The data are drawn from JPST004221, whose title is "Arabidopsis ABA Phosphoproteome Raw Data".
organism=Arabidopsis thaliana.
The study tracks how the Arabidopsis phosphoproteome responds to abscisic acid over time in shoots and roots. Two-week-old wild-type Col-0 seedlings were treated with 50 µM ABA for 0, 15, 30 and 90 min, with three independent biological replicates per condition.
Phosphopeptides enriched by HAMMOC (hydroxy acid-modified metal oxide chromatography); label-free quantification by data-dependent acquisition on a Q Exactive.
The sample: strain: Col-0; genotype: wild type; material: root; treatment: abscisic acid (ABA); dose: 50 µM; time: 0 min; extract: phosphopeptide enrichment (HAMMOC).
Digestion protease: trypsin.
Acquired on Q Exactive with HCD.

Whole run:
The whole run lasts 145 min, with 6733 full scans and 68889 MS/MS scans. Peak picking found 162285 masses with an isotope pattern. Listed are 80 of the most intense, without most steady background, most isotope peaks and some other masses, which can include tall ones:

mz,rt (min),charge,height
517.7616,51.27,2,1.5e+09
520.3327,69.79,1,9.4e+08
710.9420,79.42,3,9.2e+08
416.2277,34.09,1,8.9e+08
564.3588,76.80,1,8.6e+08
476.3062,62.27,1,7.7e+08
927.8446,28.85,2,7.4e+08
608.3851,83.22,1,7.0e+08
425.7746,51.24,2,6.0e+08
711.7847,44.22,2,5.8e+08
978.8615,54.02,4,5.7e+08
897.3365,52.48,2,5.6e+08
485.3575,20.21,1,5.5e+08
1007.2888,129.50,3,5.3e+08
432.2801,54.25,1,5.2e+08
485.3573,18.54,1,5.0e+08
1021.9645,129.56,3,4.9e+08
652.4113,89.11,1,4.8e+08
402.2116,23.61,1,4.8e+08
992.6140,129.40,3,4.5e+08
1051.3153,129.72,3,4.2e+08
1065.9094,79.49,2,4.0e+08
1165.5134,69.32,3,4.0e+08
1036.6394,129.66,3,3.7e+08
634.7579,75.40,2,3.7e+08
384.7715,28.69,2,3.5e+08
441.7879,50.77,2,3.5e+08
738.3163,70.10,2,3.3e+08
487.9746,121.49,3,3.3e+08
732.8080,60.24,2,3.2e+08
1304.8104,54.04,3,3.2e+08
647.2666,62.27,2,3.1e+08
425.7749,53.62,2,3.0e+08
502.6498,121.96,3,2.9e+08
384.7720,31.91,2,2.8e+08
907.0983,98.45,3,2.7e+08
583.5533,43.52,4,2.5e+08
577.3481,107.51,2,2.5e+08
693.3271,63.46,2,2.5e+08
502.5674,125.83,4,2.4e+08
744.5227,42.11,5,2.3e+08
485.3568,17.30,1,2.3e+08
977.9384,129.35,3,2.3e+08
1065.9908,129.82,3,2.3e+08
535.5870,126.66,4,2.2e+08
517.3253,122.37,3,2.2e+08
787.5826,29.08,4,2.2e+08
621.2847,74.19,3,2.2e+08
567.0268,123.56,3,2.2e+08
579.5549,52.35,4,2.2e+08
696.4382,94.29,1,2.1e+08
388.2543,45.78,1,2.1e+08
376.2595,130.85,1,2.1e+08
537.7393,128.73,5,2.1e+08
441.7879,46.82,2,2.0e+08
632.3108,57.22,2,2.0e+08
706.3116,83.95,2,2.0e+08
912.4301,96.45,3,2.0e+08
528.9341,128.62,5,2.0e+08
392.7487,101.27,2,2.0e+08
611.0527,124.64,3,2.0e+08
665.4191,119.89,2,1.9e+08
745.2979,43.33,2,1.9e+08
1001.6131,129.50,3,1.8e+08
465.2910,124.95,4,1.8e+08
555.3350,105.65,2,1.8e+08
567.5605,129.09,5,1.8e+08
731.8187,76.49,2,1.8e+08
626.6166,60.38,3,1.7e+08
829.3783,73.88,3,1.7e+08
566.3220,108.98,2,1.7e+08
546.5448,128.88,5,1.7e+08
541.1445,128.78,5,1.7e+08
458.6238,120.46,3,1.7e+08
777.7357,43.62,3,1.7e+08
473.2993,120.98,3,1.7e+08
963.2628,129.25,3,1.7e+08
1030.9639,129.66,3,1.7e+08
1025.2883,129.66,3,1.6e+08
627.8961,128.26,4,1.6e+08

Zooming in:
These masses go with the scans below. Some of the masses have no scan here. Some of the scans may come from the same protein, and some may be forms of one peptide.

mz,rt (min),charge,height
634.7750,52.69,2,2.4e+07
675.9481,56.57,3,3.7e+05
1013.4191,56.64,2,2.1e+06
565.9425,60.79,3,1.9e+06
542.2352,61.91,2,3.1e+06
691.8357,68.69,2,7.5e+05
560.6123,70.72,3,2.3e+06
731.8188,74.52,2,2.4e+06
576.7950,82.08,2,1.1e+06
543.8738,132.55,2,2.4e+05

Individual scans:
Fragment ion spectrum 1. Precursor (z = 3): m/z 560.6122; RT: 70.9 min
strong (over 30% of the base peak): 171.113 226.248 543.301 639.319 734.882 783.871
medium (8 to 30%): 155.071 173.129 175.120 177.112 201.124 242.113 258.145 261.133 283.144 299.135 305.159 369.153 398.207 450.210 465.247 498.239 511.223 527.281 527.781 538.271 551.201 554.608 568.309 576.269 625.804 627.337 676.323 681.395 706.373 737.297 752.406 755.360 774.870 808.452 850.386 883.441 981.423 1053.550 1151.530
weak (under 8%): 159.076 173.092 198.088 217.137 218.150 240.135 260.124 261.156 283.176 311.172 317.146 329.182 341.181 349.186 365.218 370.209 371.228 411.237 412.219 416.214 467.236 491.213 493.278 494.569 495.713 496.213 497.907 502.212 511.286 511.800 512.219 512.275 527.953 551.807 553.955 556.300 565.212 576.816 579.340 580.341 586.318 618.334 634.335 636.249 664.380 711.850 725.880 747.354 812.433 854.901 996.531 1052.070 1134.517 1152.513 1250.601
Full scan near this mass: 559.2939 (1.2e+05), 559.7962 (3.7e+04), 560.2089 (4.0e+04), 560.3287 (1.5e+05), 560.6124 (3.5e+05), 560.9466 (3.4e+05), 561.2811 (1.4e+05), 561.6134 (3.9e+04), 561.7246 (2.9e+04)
Identified fragments:
- internal-SA, 159.076
- b2, 171.113
- internal-AT, 173.092
- internal-TV-CO, 173.129
- internal-TV, 201.124
- b3-H2O, 240.135
- internal-SAT-H2O, 242.113
- b3, 258.145
- internal-SAT, 260.124
- y2, 261.156
- b4-H2O, 311.172
- internal-GSAT, 317.146
- b4, 329.182
- y6^2+, 369.153
- internal-TVGL, 371.228
- b5-H2O, 412.219
- y4-H3PO4, 467.236
- y8^2+, 491.213
- b6-H2O, 511.286
- y10-H3PO4^2+, 527.281
- y10-H3PO4^2+ isotope, 527.781
- p-H3PO4^3+, 527.953
- y5-H3PO4, 538.271
- p-H2O^3+, 554.608
- y4, 565.212
- b7-H2O, 568.309
- y10^2+, 576.269
- y11-H3PO4^2+, 576.816
- b7, 586.318
- y11^2+, 625.804
- y12-H3PO4^2+, 627.337
- y5, 636.249
- y6-H3PO4, 639.319
- y12^2+, 676.323
- b8-H2O, 681.395
- y14-H3PO4^2+, 706.373
- y13^2+, 711.850
- y15-H3PO4^2+, 734.882
- y6, 737.297
- y7-H3PO4, 752.406
- y14^2+, 755.360
- y15-H2O^2+, 774.870
- y15^2+, 783.871
- b9-H2O, 812.433
- y7, 850.386
- y8-H3PO4, 883.441
- y8, 981.423
- y9-H3PO4, 996.531
- y10-H3PO4, 1053.550
- y10, 1151.530
- y11, 1250.601
Matches: {"LGSATVGLMITAS[+79.9663]HNK": "99%"}
From: Phosphoacetylglucosamine mutase (DRT101, P57750)

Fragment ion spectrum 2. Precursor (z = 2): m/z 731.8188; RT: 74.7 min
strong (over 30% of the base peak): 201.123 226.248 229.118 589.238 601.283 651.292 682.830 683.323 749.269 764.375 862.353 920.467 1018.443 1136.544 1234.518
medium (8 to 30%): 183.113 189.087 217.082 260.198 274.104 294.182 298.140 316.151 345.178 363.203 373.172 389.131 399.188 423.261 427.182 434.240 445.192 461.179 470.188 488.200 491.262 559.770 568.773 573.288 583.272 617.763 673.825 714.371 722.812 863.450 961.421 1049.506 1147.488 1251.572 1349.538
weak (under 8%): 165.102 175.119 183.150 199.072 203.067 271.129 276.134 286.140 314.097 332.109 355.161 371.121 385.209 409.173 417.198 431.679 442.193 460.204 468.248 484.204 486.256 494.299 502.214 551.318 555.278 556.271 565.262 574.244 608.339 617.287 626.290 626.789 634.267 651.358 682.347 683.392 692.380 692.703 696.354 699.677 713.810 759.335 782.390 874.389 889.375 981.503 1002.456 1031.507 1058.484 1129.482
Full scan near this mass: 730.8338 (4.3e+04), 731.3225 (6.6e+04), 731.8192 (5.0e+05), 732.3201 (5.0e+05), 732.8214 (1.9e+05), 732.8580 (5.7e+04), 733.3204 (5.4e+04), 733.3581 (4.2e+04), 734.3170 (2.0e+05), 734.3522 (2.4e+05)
Identified fragments:
- internal-SE-CO, 189.087
- internal-SE-H2O, 199.072
- a2, 201.123
- internal-DS, 203.067
- internal-SE, 217.082
- b2, 229.118
- internal-SEG, 274.104
- internal-EGV, 286.140
- y2, 294.182
- b3-H2O, 298.140
- internal-DSE-H2O, 314.097
- b3, 316.151
- internal-DSE, 332.109
- y3-H3PO4, 363.203
- internal-SEGV, 373.172
- internal-DSEG, 389.131
- a4, 417.198
- b4-H2O, 427.182
- y7^2+, 431.679
- y4-H3PO4, 434.240
- b4, 445.192
- y3, 461.179
- b5-H2O, 484.204
- y5-H3PO4, 491.262
- b5, 502.214
- y11-H3PO4^2+, 568.773
- a6, 573.288
- y10^2+, 574.244
- b6-H2O, 583.272
- y5, 589.238
- b6, 601.283
- y11^2+, 617.763
- y12-H3PO4^2+, 626.290
- y12-H3PO4^2+ isotope, 626.789
- y6-H3PO4, 651.292
- p-H3PO4^2+, 682.830
- b7-H2O, 696.354
- b7, 714.371
- p-H2O^2+, 722.812
- y6, 749.269
- y7-H3PO4, 764.375
- y7, 862.353
- y8-H3PO4, 863.450
- b8, 874.389
- y9-H3PO4, 920.467
- y8, 961.421
- b10, 1002.456
- y9, 1018.443
- y10-H3PO4, 1049.506
- y10-H2O, 1129.482
- y11-H3PO4, 1136.544
- y10, 1147.488
- y11, 1234.518
- y12-H3PO4, 1251.572
- y12, 1349.538
Matches: {"IDSEGVLC[+57.0215]GAS[+79.9663]FK": "99%"}
From: AT3g15450/MJK13_11 (MJK13.11, Q9LE80)

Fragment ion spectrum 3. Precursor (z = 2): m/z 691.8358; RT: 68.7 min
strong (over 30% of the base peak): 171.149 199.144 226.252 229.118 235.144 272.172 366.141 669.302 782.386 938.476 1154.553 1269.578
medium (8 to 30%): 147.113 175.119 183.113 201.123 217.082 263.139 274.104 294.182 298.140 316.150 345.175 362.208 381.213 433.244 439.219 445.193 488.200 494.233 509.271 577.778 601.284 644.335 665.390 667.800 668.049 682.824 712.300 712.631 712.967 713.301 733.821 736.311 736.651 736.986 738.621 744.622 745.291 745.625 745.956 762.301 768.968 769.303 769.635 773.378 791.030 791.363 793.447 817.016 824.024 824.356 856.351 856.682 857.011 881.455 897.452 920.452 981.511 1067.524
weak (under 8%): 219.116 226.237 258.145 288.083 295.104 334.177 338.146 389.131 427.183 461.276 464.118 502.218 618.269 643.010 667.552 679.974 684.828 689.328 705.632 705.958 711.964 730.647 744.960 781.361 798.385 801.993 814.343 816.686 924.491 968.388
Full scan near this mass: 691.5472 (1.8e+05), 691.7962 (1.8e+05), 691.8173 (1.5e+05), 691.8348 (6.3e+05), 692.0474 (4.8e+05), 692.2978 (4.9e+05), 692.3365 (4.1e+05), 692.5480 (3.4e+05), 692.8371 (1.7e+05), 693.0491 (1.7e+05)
Compared with scan 2, this peptide measures about 79.97 Da lighter. The peaks in common include scan 2's b2, b3, b4, b5, b6 and y2. Shifted by that mass: that scan's y3 to 381.213, y5 to 509.271, y6 to 669.302, y7 to 782.386, y8 to 881.455.
Identified fragments:
- y1, 147.113
- a2, 201.123
- b2, 229.118
- internal-SEG, 274.104
- y2, 294.182
- b3-H2O, 298.140
- b3, 316.150
- y3, 381.213
- internal-DSEG, 389.131
- b4-H2O, 427.183
- b4, 445.193
- b5, 502.218
- y5, 509.271
- y11^2+, 577.778
- b6, 601.284
- y6, 669.302
- p-H2O^2+, 682.824
- y7, 782.386
- y8, 881.455
- y9, 938.476
- y10, 1067.524
- y11, 1154.553
- y12, 1269.578
Matches: {"IDSEGVLC[+57.0215]GASFK": "99%"}
From: AT3g15450/MJK13_11 (MJK13.11, Q9LE80)

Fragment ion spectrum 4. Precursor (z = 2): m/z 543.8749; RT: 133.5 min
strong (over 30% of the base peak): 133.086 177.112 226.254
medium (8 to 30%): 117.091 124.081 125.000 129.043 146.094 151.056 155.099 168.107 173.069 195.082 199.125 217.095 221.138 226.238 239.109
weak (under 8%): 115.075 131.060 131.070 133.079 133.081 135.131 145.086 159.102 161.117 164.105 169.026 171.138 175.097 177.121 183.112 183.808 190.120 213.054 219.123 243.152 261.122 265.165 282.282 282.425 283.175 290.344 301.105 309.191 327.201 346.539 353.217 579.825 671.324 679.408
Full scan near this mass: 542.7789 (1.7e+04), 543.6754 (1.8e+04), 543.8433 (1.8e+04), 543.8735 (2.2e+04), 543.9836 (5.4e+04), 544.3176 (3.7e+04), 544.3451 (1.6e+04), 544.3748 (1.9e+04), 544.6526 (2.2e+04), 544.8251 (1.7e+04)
Identified fragments: no ion series assigned
Matches: unknown

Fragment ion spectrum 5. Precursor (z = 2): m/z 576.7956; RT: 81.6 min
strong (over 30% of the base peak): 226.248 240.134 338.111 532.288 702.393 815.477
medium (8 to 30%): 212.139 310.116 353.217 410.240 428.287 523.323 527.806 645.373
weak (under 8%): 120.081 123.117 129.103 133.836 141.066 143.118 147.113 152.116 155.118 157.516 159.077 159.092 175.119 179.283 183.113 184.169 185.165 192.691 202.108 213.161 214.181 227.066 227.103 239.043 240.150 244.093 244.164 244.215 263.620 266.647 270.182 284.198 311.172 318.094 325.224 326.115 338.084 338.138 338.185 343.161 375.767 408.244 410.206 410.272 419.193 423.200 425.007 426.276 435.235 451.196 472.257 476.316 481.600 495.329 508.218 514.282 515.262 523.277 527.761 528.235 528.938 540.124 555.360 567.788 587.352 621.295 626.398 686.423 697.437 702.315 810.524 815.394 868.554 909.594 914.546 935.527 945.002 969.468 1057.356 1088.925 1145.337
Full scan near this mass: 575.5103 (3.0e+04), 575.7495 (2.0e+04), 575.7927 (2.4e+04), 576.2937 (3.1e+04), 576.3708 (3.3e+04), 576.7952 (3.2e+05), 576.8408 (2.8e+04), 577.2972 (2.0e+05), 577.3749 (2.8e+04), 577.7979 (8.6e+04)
Identified fragments:
- b2-H3PO4, 141.066
- y1, 175.119
- internal-VI-CO, 185.165
- internal-VI, 213.161
- b2, 239.043
- b3-H3PO4, 240.134
- internal-VIG, 270.182
- internal-AVI, 284.198
- a3, 310.116
- b3, 338.111
- y2, 338.185
- b4-H3PO4, 353.217
- y7^2+, 408.244
- b5-H3PO4, 410.240
- a4, 423.200
- y3, 435.235
- b4, 451.196
- b5, 508.218
- y4-NH3, 515.262
- b6-H3PO4, 523.323
- p-H3PO4^2+, 527.806
- y4, 532.288
- p-H2O^2+, 567.788
- b6, 621.295
- y5, 645.373
- y6, 702.393
- y7, 815.477
- y8, 914.546
Matches: {"S[+79.9663]AVIGLPPYR": "99%"}
From: Probable LRR receptor-like serine/threonine-protein kinase At2g02780 (At2g02780, C0LGJ9)

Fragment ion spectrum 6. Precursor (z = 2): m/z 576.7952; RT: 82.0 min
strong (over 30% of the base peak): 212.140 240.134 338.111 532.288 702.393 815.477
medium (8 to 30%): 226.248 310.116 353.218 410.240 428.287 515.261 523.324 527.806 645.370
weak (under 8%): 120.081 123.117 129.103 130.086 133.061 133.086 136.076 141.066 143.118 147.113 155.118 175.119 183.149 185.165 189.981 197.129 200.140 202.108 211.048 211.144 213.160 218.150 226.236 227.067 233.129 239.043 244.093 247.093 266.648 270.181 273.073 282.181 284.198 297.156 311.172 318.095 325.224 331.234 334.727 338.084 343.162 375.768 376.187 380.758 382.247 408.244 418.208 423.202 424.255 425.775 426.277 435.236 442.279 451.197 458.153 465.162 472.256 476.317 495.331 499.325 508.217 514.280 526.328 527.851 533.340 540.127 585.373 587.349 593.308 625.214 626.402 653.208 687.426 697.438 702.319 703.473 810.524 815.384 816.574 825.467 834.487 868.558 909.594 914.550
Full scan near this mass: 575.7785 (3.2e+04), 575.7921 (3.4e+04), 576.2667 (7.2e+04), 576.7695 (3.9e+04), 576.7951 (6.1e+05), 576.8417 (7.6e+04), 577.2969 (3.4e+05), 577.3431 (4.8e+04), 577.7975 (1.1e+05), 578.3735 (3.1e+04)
The same precursor as scan 5 and at about the same time. Shared peaks include scan 5's y1, y3, y4, y5, y6, y7, y7^2+ and y8.
Identified fragments:
- Y immonium, 136.076
- b2-H3PO4, 141.066
- y1, 175.119
- internal-LP-CO, 183.149
- internal-VI-CO, 185.165
- a2, 211.048
- internal-LP, 211.144
- internal-VI, 213.160
- b2, 239.043
- b3-H3PO4, 240.134
- internal-VIG, 270.181
- internal-AVI, 284.198
- a3, 310.116
- b3, 338.111
- b4-H3PO4, 353.218
- y7^2+, 408.244
- b5-H3PO4, 410.240
- y3-NH3, 418.208
- a4, 423.202
- y3, 435.236
- b4, 451.197
- b5, 508.217
- y4-H2O, 514.280
- y4-NH3, 515.261
- b6-H3PO4, 523.324
- p-H3PO4^2+, 527.806
- y4, 532.288
- y5, 645.370
- y6, 702.393
- y7, 815.477
- y8, 914.550
Matches: {"S[+79.9663]AVIGLPPYR": "99%"}
From: Probable LRR receptor-like serine/threonine-protein kinase At2g02780 (At2g02780, C0LGJ9)

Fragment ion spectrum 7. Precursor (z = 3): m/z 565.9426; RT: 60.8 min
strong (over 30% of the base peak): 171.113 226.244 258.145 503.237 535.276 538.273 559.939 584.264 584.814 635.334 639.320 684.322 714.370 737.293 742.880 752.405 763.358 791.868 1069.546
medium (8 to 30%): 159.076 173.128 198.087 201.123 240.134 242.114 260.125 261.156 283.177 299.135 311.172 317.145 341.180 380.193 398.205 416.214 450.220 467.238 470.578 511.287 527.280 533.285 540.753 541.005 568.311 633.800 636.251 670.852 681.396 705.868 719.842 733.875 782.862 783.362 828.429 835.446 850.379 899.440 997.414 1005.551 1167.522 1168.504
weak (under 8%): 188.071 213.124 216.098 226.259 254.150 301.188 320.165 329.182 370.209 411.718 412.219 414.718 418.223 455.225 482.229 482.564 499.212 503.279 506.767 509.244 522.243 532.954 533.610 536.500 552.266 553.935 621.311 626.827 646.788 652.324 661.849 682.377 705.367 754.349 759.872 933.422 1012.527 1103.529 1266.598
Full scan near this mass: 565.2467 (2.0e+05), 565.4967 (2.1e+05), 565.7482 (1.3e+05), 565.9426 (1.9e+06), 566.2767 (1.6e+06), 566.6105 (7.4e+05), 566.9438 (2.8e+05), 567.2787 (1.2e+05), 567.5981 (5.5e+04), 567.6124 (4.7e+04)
Relative to scan 1, this peptide measures about 15.99 Da heavier. Recurring here: scan 1's b2, b3, b4, y2, y5, y6 and y7. Shifted by that mass, divided by the ion's charge: scan 1's y8 to 997.414, y8^2+ to 499.212, y10 to 1167.522, y10^2+ to 584.264, y11 to 1266.598.
Identified fragments:
- internal-SA, 159.076
- b2, 171.113
- internal-TV-CO, 173.128
- internal-GSA-H2O, 198.087
- internal-TV, 201.123
- internal-GSA, 216.098
- b3-H2O, 240.134
- internal-SAT-H2O, 242.114
- b3, 258.145
- internal-SAT, 260.125
- y2, 261.156
- a4, 301.188
- b4-H2O, 311.172
- internal-GSAT, 317.145
- y6-H3PO4^2+, 320.165
- b4, 329.182
- b5-H2O, 412.219
- y8-H3PO4^2+, 450.220
- y4-H3PO4, 467.238
- y8^2+, 499.212
- y9-H3PO4^2+, 506.767
- y14^3+, 509.244
- b6-H2O, 511.287
- p-H3PO4^3+, 533.285
- y10-H3PO4^2+, 535.276
- y5-H3PO4, 538.273
- y10-CH4SO^2+, 552.266
- p-H2O^3+, 559.939
- b7-H2O, 568.311
- y10^2+, 584.264
- y11-H3PO4^2+, 584.814
- y11^2+, 633.800
- y12-H3PO4^2+, 635.334
- y5, 636.251
- y6-H3PO4, 639.320
- y12-CH4SO^2+, 652.324
- y13-H3PO4^2+, 670.852
- b8-H2O, 681.396
- y12^2+, 684.322
- y14-H3PO4^2+, 714.370
- y13^2+, 719.842
- y6, 737.293
- y15-H3PO4^2+, 742.880
- y7-H3PO4, 752.405
- y14-H2O^2+, 754.349
- y15-CH4SO^2+, 759.872
- y14^2+, 763.358
- y15-H2O^2+, 782.862
- y15-NH3^2+, 783.362
- y15^2+, 791.868
- b9-H2O, 828.429
- y7, 850.379
- y8-H3PO4, 899.440
- y8-CH4SO, 933.422
- y8, 997.414
- y9-H3PO4, 1012.527
- y10-H3PO4, 1069.546
- y10-CH4SO, 1103.529
- y10, 1167.522
- y11, 1266.598
Matches: {"LGSATVGLM[+15.9949]ITAS[+79.9663]HNK": "99%"}
From: Phosphoacetylglucosamine mutase (DRT101, P57750)

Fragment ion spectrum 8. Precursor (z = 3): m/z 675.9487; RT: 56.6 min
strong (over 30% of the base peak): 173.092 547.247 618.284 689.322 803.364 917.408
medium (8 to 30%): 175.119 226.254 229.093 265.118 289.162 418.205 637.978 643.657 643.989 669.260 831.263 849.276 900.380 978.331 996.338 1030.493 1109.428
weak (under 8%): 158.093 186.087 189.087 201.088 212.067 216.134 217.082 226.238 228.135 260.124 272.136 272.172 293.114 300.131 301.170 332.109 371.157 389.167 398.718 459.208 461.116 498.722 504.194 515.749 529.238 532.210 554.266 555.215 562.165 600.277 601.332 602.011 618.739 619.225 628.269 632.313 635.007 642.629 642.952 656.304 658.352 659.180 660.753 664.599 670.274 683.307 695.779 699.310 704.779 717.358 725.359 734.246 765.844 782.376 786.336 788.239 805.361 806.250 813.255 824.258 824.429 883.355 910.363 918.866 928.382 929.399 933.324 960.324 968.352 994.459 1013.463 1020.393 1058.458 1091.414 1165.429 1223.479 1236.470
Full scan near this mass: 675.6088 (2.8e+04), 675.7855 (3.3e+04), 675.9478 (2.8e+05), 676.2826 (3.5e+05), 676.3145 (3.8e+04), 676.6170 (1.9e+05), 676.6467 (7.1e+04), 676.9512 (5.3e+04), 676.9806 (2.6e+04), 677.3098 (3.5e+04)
Identified fragments:
- y1-NH3, 158.093
- b2, 173.092
- y1, 175.119
- internal-NA, 186.087
- internal-SE-CO, 189.087
- internal-AE, 201.088
- internal-SE, 217.082
- internal-LN, 228.135
- internal-NN, 229.093
- b3, 260.124
- y2-NH3, 272.136
- y2, 289.162
- internal-NNA, 300.131
- internal-SED, 332.109
- b4-H2O, 371.157
- b4, 389.167
- y3, 418.205
- y8^2+, 459.208
- internal-DDDD, 461.116
- b5, 504.194
- y9^2+, 515.749
- y4-H2O, 529.238
- y4, 547.247
- y5-H2O, 600.277
- y5, 618.284
- b6, 619.225
- p-NH3^3+, 670.274
- y6, 689.322
- b7, 734.246
- y7-NH3, 786.336
- y7, 803.364
- b8-H2O, 831.263
- b8, 849.276
- y8-NH3, 900.380
- y8, 917.408
- y16-NH3^2+, 918.866
- a9, 968.352
- b9-H2O, 978.331
- b9, 996.338
- y9-NH3, 1013.463
- y9, 1030.493
- b10-H2O, 1091.414
- b10, 1109.428
- b11, 1223.479
Matches: {"TASEDDDDFLNNAAEENR": "99%"}
From: Isopentenyl-diphosphate delta-isomerase (MDF20.5, Q9FM77)

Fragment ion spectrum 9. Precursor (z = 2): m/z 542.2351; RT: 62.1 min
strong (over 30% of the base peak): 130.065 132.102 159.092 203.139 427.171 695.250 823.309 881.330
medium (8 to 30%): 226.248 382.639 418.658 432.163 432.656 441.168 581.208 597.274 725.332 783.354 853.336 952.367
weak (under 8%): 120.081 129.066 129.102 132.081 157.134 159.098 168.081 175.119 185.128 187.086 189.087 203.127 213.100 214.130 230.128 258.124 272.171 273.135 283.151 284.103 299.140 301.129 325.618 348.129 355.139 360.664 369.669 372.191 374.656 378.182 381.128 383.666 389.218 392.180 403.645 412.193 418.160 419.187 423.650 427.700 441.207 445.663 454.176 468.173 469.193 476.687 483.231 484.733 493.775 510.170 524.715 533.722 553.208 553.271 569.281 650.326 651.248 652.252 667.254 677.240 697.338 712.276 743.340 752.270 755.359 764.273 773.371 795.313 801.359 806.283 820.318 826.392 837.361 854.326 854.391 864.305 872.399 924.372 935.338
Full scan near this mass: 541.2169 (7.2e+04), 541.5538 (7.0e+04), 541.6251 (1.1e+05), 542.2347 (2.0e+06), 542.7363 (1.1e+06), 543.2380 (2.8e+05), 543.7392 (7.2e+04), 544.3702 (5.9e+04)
Identified fragments:
- y1, 132.102
- W immonium, 159.092
- y2-H2O, 185.128
- y2, 203.139
- b2, 214.130
- internal-WA-CO, 230.128
- internal-WA, 258.124
- internal-NW-CO, 273.135
- b3-H3PO4, 283.151
- b6-H3PO4^2+, 299.140
- internal-NW, 301.129
- b6^2+, 348.129
- b3, 381.128
- y3, 389.218
- b7-H3PO4^2+, 392.180
- b4-H3PO4, 412.193
- b8-H3PO4^2+, 427.700
- b7-H2O^2+, 432.163
- b7-NH3^2+, 432.656
- b7^2+, 441.168
- b8-NH3^2+, 468.173
- b8^2+, 476.687
- b5-H3PO4, 483.231
- b4, 510.170
- p-NH3^2+, 533.722
- b5, 581.208
- b6-H3PO4, 597.274
- a6, 667.254
- b6-H2O, 677.240
- b6, 695.250
- b7-H3PO4, 783.354
- a7, 853.336
- b8-H3PO4, 854.391
- b7-NH3, 864.305
- b7, 881.330
- a8, 924.372
- b8-NH3, 935.338
- b8, 952.367
Matches: {"RGS[+79.9663]EANWAL": "99%"}
From: AT3g15450/MJK13_11 (MJK13.11, Q9LE80)

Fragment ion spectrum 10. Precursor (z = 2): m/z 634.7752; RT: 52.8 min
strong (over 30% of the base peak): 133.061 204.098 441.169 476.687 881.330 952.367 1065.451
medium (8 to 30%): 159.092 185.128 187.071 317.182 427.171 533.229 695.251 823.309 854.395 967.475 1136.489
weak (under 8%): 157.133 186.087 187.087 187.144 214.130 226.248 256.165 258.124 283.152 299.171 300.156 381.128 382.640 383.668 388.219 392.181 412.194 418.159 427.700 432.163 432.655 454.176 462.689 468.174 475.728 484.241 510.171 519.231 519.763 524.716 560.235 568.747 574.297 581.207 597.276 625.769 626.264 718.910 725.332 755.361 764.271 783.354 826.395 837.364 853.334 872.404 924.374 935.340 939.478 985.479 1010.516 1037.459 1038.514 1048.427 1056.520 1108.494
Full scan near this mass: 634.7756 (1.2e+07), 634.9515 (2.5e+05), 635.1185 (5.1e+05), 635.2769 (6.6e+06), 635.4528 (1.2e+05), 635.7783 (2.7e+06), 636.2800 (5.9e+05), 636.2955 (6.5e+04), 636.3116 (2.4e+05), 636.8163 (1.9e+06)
Relative to scan 9, this peptide measures about 185.08 Da heavier. Shared peaks include scan 9's b3, b4, b5, b6, b7, b7^2+, b8 and b8^2+. Shifted by that mass: that scan's y1 to 317.182 (y3 here), y2 to 388.219 (y4 here), y3 to 574.297 (y5 here).
Identified fragments:
- y1, 133.061
- internal-AL-CO, 157.133
- W immonium, 159.092
- internal-AL, 185.128
- y2-H2O, 186.087
- y2-NH3, 187.071
- y2, 204.098
- b2, 214.130
- internal-ALA, 256.165
- internal-WA, 258.124
- b3-H3PO4, 283.152
- y3-H2O, 299.171
- y3-NH3, 300.156
- y3, 317.182
- b3, 381.128
- y4, 388.219
- b7-H3PO4^2+, 392.181
- b4-H3PO4, 412.194
- b8-H3PO4^2+, 427.700
- b7-H2O^2+, 432.163
- b7-NH3^2+, 432.655
- b7^2+, 441.169
- b8-NH3^2+, 468.174
- b8^2+, 476.687
- b9-H3PO4^2+, 484.241
- b4, 510.171
- b10-H3PO4^2+, 519.763
- b9-NH3^2+, 524.716
- b9^2+, 533.229
- b10-NH3^2+, 560.235
- b10^2+, 568.747
- y5, 574.297
- b5, 581.207
- b6-H3PO4, 597.276
- p-H2O^2+, 625.769
- p-NH3^2+, 626.264
- b6, 695.251
- b7-H3PO4, 783.354
- a7, 853.334
- b8-H3PO4, 854.395
- b7, 881.330
- a8, 924.374
- b8-NH3, 935.340
- b8, 952.367
- b9-H3PO4, 967.475
- a9, 1037.459
- b10-H3PO4, 1038.514
- b9-NH3, 1048.427
- b9, 1065.451
- a10, 1108.494
- b10, 1136.489
Matches: {"RGS[+79.9663]EANWALAN": "99%"}
From: AT3g15450/MJK13_11 (MJK13.11, Q9LE80)

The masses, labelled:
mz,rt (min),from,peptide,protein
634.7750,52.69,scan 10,RGS[+79.9663]EANWALAN,MJK13.11
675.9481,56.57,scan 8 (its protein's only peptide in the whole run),TASEDDDDFLNNAAEENR,MDF20.5 (rests on one peptide)
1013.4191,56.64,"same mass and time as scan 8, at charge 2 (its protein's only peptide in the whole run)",TASEDDDDFLNNAAEENR,MDF20.5 (rests on one peptide)
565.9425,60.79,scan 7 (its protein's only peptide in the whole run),LGSATVGLM[+15.9949]ITAS[+79.9663]HNK,DRT101 (rests on one peptide)
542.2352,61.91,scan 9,RGS[+79.9663]EANWAL,MJK13.11
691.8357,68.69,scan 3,IDSEGVLC[+57.0215]GASFK,MJK13.11
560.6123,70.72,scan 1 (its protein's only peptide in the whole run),LGSATVGLMITAS[+79.9663]HNK,DRT101 (rests on one peptide)
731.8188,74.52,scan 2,IDSEGVLC[+57.0215]GAS[+79.9663]FK,MJK13.11
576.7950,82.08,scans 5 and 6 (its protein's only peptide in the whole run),S[+79.9663]AVIGLPPYR,At2g02780 (rests on one peptide)
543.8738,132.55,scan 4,unlabelled,-

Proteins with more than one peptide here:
- Scans 2, 3, 9 and 10: 3 peptides of AT3g15450/MJK13_11 (MJK13.11, Q9LE80). These scans cover residues 216-228 and 241-251 of its 253 residues.